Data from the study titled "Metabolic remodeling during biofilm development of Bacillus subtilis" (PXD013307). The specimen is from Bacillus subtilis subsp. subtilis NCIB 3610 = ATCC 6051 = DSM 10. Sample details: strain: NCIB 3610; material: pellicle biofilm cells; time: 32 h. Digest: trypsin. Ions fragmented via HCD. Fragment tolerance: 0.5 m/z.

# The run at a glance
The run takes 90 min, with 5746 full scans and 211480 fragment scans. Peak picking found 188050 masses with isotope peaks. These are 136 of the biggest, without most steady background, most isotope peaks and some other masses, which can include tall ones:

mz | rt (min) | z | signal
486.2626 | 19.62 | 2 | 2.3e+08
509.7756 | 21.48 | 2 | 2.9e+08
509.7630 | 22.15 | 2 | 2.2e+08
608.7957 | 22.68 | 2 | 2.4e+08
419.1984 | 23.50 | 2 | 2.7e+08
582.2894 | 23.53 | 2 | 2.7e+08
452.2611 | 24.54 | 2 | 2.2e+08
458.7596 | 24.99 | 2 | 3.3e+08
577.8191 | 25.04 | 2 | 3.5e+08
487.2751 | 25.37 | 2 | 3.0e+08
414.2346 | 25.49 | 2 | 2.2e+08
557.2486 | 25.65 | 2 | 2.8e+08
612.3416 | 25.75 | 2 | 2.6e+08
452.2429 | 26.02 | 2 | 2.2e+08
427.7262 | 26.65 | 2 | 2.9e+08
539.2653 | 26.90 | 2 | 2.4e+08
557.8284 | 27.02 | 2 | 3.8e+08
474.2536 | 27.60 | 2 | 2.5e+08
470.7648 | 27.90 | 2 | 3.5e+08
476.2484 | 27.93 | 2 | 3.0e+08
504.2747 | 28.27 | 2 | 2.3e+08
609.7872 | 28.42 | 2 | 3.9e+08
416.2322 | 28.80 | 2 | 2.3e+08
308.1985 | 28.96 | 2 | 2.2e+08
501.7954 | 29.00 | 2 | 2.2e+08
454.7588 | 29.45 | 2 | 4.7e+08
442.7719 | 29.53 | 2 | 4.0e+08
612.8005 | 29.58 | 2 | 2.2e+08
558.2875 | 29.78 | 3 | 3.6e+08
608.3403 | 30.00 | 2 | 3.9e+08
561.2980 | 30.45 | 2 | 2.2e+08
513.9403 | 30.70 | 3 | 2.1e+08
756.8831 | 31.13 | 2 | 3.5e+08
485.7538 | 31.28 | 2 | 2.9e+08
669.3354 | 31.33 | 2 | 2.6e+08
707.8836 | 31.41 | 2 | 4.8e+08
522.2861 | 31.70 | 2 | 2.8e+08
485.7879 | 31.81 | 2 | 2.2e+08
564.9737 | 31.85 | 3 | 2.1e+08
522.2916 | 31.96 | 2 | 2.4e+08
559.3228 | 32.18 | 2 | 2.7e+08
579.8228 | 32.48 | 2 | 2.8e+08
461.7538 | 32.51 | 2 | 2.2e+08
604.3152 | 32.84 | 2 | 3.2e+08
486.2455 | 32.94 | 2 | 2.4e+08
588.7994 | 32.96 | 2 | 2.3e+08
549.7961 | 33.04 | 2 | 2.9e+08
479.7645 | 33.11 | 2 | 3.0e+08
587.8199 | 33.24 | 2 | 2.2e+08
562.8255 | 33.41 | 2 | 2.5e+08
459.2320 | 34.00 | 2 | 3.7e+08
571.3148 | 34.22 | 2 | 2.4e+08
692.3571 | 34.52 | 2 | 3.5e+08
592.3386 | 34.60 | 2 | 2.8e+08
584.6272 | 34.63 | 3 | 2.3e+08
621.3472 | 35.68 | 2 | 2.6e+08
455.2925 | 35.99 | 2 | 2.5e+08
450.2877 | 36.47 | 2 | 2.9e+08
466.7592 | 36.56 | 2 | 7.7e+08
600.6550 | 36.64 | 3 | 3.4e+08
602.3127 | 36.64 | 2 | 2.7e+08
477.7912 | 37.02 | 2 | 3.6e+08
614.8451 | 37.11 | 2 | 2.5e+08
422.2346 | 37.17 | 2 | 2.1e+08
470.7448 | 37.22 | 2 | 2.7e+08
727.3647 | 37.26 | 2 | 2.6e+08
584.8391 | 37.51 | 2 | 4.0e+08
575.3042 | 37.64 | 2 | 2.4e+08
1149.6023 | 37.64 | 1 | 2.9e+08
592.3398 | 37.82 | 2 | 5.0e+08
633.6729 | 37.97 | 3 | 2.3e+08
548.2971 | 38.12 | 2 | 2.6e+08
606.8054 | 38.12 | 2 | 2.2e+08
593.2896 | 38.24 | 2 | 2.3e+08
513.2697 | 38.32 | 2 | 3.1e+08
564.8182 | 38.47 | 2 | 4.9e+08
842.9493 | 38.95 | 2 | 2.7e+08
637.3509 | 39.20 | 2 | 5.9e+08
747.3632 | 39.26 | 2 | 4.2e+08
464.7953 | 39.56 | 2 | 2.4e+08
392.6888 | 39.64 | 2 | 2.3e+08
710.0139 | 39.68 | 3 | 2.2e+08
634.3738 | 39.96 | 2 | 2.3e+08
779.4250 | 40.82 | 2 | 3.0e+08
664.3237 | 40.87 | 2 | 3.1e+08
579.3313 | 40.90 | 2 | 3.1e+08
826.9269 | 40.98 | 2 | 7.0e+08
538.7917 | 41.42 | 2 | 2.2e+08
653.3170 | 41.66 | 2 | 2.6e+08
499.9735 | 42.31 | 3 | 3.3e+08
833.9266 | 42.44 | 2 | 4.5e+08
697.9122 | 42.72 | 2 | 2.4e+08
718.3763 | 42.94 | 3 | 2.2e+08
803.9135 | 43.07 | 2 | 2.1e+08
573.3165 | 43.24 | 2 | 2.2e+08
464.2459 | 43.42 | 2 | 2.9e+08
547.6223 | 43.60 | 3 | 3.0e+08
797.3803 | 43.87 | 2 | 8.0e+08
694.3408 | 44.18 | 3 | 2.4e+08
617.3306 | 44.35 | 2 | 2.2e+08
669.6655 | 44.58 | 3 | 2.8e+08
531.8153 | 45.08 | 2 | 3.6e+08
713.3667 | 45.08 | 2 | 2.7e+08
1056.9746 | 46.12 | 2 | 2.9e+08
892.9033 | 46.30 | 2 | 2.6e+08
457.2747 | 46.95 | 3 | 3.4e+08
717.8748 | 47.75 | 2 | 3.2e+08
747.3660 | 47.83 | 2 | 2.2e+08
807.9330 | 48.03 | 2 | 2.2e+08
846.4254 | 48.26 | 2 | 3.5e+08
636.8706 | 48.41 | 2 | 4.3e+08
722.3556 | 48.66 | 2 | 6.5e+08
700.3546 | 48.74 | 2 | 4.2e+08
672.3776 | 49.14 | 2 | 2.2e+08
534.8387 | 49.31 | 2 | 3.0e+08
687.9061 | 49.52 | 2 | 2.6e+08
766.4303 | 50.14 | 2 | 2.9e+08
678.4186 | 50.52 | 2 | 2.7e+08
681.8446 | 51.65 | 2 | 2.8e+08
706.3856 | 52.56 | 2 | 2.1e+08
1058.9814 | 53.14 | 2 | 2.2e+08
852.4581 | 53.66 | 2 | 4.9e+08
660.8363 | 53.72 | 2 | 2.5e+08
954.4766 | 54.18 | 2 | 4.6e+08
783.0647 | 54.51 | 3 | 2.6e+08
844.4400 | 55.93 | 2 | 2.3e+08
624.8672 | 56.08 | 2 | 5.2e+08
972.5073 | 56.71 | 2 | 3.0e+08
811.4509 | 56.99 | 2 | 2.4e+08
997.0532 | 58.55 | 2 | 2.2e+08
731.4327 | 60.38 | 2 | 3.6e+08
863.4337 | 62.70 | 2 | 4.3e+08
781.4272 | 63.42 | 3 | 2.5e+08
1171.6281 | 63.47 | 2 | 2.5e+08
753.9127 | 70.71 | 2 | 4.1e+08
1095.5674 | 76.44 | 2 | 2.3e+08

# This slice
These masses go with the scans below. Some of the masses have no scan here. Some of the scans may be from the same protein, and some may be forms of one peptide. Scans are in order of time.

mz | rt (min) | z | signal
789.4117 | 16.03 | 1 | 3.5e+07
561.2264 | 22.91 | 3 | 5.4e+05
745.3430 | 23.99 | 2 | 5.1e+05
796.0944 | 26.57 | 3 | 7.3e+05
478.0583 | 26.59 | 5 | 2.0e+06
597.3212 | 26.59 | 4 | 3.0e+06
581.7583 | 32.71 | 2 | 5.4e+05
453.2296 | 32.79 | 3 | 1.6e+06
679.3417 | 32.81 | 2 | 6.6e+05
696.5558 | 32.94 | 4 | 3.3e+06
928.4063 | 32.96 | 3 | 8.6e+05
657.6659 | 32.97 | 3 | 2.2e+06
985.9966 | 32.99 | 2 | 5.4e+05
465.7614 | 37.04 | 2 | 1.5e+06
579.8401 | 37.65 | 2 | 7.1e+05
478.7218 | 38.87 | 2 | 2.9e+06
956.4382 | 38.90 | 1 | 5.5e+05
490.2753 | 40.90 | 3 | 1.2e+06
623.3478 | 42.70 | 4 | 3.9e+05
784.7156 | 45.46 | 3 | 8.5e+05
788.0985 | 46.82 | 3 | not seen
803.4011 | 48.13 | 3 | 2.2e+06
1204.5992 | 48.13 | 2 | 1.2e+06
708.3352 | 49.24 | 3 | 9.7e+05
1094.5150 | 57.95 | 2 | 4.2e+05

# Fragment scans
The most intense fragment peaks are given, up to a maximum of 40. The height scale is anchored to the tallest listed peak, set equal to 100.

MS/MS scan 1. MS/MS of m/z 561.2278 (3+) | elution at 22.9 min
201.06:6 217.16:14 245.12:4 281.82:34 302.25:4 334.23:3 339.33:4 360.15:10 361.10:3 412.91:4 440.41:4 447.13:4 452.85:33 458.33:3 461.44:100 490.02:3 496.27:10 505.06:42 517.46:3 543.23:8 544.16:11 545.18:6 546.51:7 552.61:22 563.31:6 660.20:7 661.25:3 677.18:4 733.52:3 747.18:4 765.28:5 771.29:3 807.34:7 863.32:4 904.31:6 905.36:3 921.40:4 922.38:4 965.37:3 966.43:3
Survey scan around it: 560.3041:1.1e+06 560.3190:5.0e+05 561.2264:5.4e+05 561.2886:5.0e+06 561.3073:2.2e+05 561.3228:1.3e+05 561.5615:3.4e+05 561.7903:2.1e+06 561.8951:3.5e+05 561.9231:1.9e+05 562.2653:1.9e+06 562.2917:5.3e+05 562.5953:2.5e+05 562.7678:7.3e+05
Possible sequences: {"TDADDYVMHEDNEK": "about even"}
Labelled peaks: y(4) 505.06, b(2) 217.16, y(6) 771.29, y(12) 2+ 733.52

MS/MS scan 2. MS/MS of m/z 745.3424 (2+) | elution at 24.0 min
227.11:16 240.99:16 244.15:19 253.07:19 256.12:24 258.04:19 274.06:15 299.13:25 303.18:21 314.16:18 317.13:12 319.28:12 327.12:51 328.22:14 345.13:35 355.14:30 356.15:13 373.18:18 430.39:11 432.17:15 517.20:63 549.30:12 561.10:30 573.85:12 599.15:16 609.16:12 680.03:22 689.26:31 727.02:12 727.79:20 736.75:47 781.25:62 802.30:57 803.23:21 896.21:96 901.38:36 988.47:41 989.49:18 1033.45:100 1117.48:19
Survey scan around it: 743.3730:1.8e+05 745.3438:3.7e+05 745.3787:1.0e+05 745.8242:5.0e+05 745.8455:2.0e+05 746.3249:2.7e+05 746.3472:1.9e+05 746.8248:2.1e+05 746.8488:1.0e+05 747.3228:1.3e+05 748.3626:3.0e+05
Possible sequences: {"EDQESVLQEEQR": "almost certain"}
Labelled peaks: y(6) 802.30, precursor-H2O 2+ 736.75, y(8) 988.47, y(7) 901.38, a(3) 345.13, y(5) 689.26, y(4) 561.10, b(3)-H2O 355.14, y(2) 303.18, y(6) M+1 803.23, y(9) 1117.48, b(3) 373.18, y(8) M+1 989.49, b(2)-H2O 227.11, y(3) 432.17

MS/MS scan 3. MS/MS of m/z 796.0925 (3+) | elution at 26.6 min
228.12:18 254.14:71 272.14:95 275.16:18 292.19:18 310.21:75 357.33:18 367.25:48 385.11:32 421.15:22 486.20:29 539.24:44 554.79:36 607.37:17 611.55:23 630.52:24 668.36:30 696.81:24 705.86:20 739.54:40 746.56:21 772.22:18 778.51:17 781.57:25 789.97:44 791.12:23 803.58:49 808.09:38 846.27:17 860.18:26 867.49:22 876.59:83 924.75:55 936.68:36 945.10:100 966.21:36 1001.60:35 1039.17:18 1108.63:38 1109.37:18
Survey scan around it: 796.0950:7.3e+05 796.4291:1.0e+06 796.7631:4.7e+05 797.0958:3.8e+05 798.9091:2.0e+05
Possible sequences: {"AVTILHHTRPEHVNIETQYK": "almost certain"}
Labelled peaks: y(15) 2+ 945.10, b(3) 272.14, y(14) 2+ 876.59, y(2) 310.21, b(3)-H2O 254.14, b(16) 2+ 924.75, b(14) 2+ 803.58, b(4)-H2O 367.25, y(4) 539.24, y(18) 3+ 739.54, y(18) 2+ 1108.63, y(13) 2+ 808.09, b(10)-H2O 2+ 554.79, b(17)-H2O 2+ 966.21, y(16) 2+ 1001.60, b(4) 385.11, y(5) 668.36, b(15) 2+ 860.18, y(6) 781.57, b(12) 2+ 696.81, y(14)-H2O 2+ 867.49, y(10) 3+ or y(3)-NH3 421.15, b(13) 2+ 746.56, y(17) 3+ 705.86, b(18) 2+ 1039.17, a(4) 357.33, y(2)-H2O 292.19, a(6) 607.37

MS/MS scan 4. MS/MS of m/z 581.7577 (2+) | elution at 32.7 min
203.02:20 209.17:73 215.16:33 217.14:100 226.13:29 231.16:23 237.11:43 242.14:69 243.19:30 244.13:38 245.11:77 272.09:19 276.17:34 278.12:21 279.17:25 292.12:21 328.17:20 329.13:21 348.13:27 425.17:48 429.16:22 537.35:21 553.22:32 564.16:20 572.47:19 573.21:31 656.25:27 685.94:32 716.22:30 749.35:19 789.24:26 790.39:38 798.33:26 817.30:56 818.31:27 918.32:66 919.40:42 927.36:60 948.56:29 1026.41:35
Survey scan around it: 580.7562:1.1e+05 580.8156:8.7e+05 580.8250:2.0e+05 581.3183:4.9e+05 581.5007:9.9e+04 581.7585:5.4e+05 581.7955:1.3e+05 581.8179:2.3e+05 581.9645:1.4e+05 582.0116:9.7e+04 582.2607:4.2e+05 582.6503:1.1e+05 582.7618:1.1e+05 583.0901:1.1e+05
Possible sequences: {"DETTYQFMK": "almost certain"}
Labelled peaks: a(2) 217.14, b(2) 245.11, y(7) 918.32, y(6) 817.30, y(3) 425.17, y(7) M+1 919.40, y(4) 553.22, y(5) 716.22, y(6) M+1 818.31, b(4)-H2O 429.16, y(2) 278.12, b(3)-H2O 328.17

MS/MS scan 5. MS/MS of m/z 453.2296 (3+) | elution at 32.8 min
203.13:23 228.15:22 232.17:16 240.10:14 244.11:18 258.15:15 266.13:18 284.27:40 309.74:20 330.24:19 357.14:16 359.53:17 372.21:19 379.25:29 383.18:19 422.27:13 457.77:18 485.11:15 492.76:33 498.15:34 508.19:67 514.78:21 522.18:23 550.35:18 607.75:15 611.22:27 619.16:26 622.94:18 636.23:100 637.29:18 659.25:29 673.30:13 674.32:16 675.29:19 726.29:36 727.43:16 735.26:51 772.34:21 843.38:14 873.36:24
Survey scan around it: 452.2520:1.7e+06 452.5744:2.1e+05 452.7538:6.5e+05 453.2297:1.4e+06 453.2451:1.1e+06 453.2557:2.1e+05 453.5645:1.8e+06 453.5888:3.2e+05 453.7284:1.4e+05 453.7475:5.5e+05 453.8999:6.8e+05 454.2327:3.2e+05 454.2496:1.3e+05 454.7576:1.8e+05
Possible sequences: {"LGGEQFDIDVHK": "almost certain"}
Labelled peaks: y(2) 284.27, y(6) 726.29, y(4) 498.15, y(5) 611.22, y(7) 873.36, b(3) 228.15, y(3) 383.18, y(11) 2+ 622.94, y(2)-H2O 266.13, b(4) 357.14, y(6) M+1 727.43, b(5) 485.11

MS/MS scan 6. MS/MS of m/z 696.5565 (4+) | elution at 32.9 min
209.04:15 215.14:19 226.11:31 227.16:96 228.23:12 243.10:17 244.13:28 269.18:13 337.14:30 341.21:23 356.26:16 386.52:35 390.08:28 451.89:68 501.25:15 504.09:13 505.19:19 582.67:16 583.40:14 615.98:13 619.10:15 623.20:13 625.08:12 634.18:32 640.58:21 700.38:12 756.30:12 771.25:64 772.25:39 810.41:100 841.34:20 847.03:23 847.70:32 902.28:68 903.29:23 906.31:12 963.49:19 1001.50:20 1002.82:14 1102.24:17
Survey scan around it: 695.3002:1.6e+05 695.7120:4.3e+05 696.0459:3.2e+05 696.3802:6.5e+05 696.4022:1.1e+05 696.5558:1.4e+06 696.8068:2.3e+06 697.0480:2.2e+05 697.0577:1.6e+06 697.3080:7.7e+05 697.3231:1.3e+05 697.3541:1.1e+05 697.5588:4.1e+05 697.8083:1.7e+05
Possible sequences: {"IIEPQDYDKTDADDYVMHEDNEK": "almost certain"}
Labelled peaks: b(14) 2+ 810.41, b(2) 227.16, y(7) 902.28, y(7) 2+ 451.89, y(6) 771.25, y(6) M+1 772.25, y(5) 634.18, y(3) 390.08, y(7) M+1 903.29, y(8) 1001.50, y(14) 2+ or b(7)-H2O 841.34, y(4) 505.19, y(18) 2+ 1102.24, y(9) 2+ 582.67, b(3) 356.26, b(2)-H2O 209.04, y(8) 2+ 501.25

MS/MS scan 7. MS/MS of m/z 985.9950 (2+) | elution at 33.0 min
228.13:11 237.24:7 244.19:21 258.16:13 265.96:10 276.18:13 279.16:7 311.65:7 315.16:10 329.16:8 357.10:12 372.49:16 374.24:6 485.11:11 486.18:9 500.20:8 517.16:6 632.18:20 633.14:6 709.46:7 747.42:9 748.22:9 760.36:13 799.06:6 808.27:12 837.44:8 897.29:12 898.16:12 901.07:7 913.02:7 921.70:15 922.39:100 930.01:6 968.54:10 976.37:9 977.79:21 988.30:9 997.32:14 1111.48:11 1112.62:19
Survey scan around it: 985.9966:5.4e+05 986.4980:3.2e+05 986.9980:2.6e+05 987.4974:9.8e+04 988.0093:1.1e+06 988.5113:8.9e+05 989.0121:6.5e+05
Compared with scan 5, the neutral mass is about 613.31 Da heavier. Recurring here: scan 5's b(3), b(4) and b(5). Moved by the same mass: that scan's y(2) to 897.29 (y(7) here), y(4) to 1111.48 (y(9) here).
Possible sequences: {"LGGEQFDIDVHKDQIEK": "almost certain"}
Labelled peaks: b(6) or y(5) 632.18, y(6) 760.36, y(2)-H2O 258.16, y(2) 276.18, y(7) 897.29, b(4) 357.10, b(3) 228.13, b(5) 485.11, y(9) 1111.48, b(7) 747.42, a(4) 329.16, y(4)-NH3 500.20, b(16) 2+ 913.02, y(15) 2+ 901.07, y(4) 517.16, y(13)-H2O 2+ 799.06

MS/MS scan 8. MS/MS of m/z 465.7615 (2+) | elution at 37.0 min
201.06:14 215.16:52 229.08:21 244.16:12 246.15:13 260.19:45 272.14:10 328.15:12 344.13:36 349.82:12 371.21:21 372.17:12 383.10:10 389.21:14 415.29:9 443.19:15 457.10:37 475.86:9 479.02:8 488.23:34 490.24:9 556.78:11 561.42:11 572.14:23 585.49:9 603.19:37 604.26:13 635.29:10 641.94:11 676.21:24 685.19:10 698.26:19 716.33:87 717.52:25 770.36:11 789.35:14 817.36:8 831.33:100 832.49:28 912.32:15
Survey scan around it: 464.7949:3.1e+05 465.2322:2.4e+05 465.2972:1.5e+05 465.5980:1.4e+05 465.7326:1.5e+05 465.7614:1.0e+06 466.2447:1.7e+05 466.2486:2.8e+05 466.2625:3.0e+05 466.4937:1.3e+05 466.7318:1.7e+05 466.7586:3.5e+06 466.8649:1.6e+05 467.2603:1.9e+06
Possible sequences: {"VDLDVEIK": "almost certain"}
Labelled peaks: y(7) 831.33, y(6) 716.33, b(2) 215.16, y(2) 260.19, y(5) 603.19, precursor-H2O 2+ 457.10, y(4) 488.23, y(7) M+1 832.49, y(6) M+1 717.52, y(3)-H2O 371.21, b(4) 443.19, y(3) 389.21, y(5) M+1 604.26, b(3) 328.15

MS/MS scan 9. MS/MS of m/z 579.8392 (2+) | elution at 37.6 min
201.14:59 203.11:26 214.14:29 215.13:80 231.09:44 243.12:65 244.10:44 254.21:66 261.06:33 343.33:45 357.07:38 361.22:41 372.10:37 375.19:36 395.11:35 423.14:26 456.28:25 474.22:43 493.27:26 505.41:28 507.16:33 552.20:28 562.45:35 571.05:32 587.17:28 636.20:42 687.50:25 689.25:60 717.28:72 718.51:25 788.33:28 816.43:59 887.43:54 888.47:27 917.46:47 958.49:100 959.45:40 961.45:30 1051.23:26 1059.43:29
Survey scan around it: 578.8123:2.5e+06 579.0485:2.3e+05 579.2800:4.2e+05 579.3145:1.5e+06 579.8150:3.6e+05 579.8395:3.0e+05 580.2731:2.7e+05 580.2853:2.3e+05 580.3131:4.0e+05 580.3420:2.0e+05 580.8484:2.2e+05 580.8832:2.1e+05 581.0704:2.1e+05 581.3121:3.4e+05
Possible sequences: {"VTAAVNELLTK": "almost certain"}
Labelled peaks: y(9) 958.49, y(6) 717.28, y(7) 816.43, b(2) 201.14, y(8) 887.43, b(4) 343.33, y(4) 474.22, y(3) 361.22, y(9) M+1 959.45, precursor-H2O 2+ 571.05, y(10) 1059.43, y(8) M+1 888.47, y(4)-H2O 456.28

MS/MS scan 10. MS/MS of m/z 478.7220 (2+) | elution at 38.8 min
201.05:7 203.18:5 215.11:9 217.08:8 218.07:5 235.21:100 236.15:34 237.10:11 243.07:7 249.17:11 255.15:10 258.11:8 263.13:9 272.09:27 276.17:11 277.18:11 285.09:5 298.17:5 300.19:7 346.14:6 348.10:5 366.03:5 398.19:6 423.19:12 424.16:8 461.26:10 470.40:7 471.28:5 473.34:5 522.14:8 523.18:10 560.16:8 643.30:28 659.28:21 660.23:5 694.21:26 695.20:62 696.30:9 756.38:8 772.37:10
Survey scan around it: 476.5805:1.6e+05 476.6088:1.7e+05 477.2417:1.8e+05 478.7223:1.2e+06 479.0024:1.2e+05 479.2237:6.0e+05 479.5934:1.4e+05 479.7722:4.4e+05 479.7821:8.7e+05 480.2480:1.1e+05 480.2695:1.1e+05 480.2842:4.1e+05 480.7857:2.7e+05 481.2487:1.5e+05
Possible sequences: {"DFGDVFEK": "highly likely"}
Labelled peaks: a(2) 235.21, y(6) 694.21, y(3) 423.19, y(2) 276.17, b(2) 263.13, y(2)-H2O 258.11, y(4) 522.14

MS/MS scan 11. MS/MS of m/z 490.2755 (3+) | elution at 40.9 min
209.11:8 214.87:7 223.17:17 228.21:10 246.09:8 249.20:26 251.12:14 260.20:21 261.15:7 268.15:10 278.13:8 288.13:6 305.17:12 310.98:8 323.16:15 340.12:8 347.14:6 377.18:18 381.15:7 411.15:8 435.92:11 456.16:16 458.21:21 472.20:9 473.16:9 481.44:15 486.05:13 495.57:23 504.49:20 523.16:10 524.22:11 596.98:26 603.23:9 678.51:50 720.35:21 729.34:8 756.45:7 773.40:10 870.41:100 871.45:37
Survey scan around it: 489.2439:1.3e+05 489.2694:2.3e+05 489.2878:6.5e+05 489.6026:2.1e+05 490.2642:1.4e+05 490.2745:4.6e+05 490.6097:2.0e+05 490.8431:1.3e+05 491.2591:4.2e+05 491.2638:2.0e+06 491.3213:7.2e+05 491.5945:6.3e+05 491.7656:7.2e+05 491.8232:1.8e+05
Possible sequences: {"IYNAHPGLLLMAR": "almost certain"}
Labelled peaks: y(8) 870.41, y(12) 2+ 678.51, y(8) M+1 871.45, a(2) 249.20, y(11) 2+ 596.98, y(9) 2+ 504.49, y(3) or b(7) 2+ 377.18, b(9)-H2O 2+ 481.44, y(8) 2+ 435.92, y(7) 773.40, y(5) 603.23, y(4)-H2O 472.20, y(2) 246.09, y(7)-NH3 756.45

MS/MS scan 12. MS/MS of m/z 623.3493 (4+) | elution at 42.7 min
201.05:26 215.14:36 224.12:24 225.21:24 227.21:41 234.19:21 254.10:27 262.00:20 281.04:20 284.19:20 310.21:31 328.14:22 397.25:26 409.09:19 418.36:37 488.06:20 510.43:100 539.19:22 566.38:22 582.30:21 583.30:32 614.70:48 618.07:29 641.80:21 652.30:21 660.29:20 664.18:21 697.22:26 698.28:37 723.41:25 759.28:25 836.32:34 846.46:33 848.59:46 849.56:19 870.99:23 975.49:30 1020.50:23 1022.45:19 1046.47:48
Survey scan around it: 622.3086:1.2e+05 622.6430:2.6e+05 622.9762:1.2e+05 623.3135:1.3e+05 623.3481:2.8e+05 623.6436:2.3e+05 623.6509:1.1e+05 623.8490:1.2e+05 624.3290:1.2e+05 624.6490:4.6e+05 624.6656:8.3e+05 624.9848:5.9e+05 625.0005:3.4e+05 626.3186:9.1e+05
Possible sequences: {"KIILTLLPSHDNLGDHAIAYASK": "highly likely"}
Labelled peaks: y(16) 2+ 848.59, y(9) 975.49, y(7) 723.41, b(2)-NH3 225.21, b(2)-H2O 224.12, y(5) 539.19, y(2) 234.19, y(6) 652.30

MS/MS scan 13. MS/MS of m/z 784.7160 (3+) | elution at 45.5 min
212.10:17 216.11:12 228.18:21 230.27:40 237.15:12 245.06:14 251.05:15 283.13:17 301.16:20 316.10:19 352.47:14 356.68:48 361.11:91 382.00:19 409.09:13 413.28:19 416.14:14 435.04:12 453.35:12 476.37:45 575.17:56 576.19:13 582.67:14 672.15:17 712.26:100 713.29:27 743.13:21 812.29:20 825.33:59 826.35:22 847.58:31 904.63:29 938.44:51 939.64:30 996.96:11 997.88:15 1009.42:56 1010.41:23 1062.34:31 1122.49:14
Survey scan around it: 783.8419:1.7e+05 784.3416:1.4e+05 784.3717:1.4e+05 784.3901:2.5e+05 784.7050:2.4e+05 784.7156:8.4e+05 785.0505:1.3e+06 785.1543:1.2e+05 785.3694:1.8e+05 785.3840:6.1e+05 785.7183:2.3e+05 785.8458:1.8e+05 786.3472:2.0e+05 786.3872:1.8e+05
Possible sequences: {"TKADEYC[+57.0215]FTNLALIHVDGER": "almost certain"}
Labelled peaks: y(6) 712.26, y(3) 361.11, y(7) 825.33, y(9) 1009.42, y(5) 575.17, y(8) 938.44, y(6) 2+ 356.68, b(2) 230.27, y(18) 2+ 1062.34, y(8) M+1 939.64, y(15) 2+ 904.63, y(6) M+1 713.29, y(9) M+1 1010.41, y(7) M+1 826.35, y(13) 2+ 743.13, b(14)-NH3 2+ or b(14)-H2O 2+ 812.29, b(3) 301.16, y(7) 2+ 413.28, b(3)-H2O 283.13, b(2)-H2O 212.10, b(11) 2+ 672.15, b(4) 416.14, y(10) 1122.49, y(5) M+1 576.19, b(17) 2+ 996.96

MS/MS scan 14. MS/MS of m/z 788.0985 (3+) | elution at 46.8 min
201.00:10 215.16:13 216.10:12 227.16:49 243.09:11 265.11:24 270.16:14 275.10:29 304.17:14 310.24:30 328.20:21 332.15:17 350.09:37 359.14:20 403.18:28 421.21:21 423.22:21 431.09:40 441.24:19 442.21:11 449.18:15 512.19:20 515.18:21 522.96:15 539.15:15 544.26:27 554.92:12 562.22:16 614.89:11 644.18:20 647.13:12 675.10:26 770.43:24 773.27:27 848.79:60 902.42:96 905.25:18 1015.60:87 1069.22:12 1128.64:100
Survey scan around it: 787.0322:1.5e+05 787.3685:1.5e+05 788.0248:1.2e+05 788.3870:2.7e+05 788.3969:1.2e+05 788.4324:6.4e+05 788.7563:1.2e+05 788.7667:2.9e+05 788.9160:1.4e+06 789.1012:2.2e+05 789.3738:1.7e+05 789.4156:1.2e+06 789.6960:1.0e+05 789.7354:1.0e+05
Possible sequences: {"IILTLLPSHDNLGDHAIAYASK": "highly likely"}
Labelled peaks: y(16) 2+ 848.79, b(2) 227.16, y(8) 2+ 431.09, y(19) 3+ 675.10, b(4)-H2O 423.22, b(4) 441.24, y(17) 2+ 905.25, y(5) 539.15, y(5) 2+ 270.16

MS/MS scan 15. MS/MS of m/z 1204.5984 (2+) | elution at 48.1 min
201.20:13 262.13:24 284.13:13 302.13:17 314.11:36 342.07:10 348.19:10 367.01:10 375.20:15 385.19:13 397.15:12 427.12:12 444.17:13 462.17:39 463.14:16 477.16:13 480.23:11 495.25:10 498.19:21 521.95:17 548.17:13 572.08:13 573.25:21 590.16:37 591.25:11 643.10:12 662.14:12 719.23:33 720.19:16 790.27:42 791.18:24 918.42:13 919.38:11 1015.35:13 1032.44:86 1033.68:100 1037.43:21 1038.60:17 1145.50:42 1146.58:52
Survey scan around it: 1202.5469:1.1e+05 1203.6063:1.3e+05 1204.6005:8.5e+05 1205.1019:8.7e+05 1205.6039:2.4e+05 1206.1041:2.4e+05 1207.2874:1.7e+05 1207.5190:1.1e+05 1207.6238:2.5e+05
Possible sequences: {"IAETTYENDILINQAEQSLDK": "almost certain"}
Labelled peaks: y(9) 1032.44, y(10) 1145.50, y(7) or b(7)-H2O 790.27, y(4) 462.17, y(5) 590.16, b(3) 314.11, y(6) 719.23, y(2) 262.13, b(5)-H2O 498.19, b(9) 1037.43, y(5)-NH3 or y(10) 2+ 573.25, b(9) M+1 1038.60, y(6) M+1 720.19, y(4) M+1 463.14, y(3) 375.20, y(8) 918.42, y(9)-NH3 1015.35, y(4)-H2O 444.17, b(4)-H2O 397.15, y(5) M+1 591.25

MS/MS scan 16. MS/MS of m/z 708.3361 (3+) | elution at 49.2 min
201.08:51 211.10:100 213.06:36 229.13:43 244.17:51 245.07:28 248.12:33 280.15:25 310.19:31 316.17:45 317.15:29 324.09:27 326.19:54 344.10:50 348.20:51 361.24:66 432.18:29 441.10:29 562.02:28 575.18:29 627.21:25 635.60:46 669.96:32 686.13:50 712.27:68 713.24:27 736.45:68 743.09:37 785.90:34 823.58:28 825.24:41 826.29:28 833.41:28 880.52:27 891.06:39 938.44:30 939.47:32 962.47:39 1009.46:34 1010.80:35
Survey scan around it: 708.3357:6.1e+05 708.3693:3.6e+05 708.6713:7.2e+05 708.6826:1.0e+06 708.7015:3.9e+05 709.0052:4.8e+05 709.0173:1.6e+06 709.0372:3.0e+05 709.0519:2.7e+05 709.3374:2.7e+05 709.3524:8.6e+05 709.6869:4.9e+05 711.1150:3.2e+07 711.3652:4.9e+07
Compared with scan 13, the neutral mass is about 229.14 Da lighter. The peaks in common include that scan's y(3), y(5), y(6), y(7), y(8), y(9) and y(13) 2+.
Possible sequences: {"ADEYC[+57.0215]FTNLALIHVDGER": "almost certain"}
Labelled peaks: y(6) 712.27, y(3) 361.24, b(3) 316.17, y(7) 825.24, y(13) 2+ 743.09, y(9) 1009.46, y(8) 938.44, y(5) 575.18, y(10) 2+ 562.02, y(6) M+1 713.24

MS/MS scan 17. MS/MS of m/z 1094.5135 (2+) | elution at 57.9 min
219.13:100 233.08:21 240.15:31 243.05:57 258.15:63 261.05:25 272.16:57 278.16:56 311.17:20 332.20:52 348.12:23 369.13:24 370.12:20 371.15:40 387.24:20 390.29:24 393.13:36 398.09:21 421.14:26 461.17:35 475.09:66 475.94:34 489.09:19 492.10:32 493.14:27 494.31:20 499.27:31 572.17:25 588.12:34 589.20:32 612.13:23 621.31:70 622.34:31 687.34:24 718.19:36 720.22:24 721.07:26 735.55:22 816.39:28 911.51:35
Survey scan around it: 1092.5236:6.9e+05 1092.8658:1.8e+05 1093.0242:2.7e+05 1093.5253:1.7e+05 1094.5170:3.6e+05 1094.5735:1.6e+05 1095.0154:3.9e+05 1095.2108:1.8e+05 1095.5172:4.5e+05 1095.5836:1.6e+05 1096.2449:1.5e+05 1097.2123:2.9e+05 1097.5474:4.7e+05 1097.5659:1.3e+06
Possible sequences: {"AFLEQEYPDFDIVEVDMK": "almost certain"}
Labelled peaks: b(2) 219.13, y(5) 621.31, y(2) 278.16, b(3) 332.20, y(3) 393.13, b(6) 718.19, b(4) 461.17, y(4) 492.10, y(5) M+1 622.34, y(7)-NH3 816.39, y(2)-NH3 261.05, b(5)-NH3 572.17, y(6) 720.22

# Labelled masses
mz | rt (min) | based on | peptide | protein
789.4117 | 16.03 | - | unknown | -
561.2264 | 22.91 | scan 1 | TDADDYVMHEDNEK (uncertain) | yvbH, if the peptide is right
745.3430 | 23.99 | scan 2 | EDQESVLQEEQR | epsI
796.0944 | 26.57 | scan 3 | AVTILHHTRPEHVNIETQYK | yvbH
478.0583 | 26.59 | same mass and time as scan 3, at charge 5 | AVTILHHTRPEHVNIETQYK | yvbH
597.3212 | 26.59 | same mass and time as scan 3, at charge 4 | AVTILHHTRPEHVNIETQYK | yvbH
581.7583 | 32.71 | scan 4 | DETTYQFMK | epsI
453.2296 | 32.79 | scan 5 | LGGEQFDIDVHK | yvbH
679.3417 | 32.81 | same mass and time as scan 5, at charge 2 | LGGEQFDIDVHK | yvbH
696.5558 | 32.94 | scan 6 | IIEPQDYDKTDADDYVMHEDNEK | yvbH
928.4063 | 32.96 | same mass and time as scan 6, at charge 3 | IIEPQDYDKTDADDYVMHEDNEK | yvbH
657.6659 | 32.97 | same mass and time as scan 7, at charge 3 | LGGEQFDIDVHKDQIEK | yvbH
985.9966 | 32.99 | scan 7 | LGGEQFDIDVHKDQIEK | yvbH
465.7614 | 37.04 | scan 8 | VDLDVEIK | yvbH
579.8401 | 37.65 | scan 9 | VTAAVNELLTK | epsI
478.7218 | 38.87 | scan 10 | DFGDVFEK | yvbH
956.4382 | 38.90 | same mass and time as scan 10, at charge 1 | DFGDVFEK | yvbH
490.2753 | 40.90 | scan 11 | IYNAHPGLLLMAR | epsI
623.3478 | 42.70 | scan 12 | KIILTLLPSHDNLGDHAIAYASK | epsI
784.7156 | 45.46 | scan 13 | TKADEYC[+57.0215]FTNLALIHVDGER | yvbH
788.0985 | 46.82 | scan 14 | IILTLLPSHDNLGDHAIAYASK | epsI
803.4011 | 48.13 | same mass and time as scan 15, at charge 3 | IAETTYENDILINQAEQSLDK | yvbH
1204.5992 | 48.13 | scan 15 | IAETTYENDILINQAEQSLDK | yvbH
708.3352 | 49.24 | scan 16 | ADEYC[+57.0215]FTNLALIHVDGER | yvbH
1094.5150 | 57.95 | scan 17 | AFLEQEYPDFDIVEVDMK | epsI

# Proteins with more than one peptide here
- Scans 2, 4, 9, 11, 12, 14 and 17: 7 peptides of Putative pyruvyl transferase EpsI (epsI, P71058). These scans cover residues 41-81, 156-177, 213-224 and 323-333 of its 358 residues.
- Scans 3, 5, 6, 7, 8, 10, 13, 15 and 16: 9 peptides of Uncharacterized protein YvbH (yvbH, O32245). These scans cover residues 18-40, 47-66, 95-102, 105-121, 132-172 and 193-200 of its 204 residues. Scan 1 may belong here too.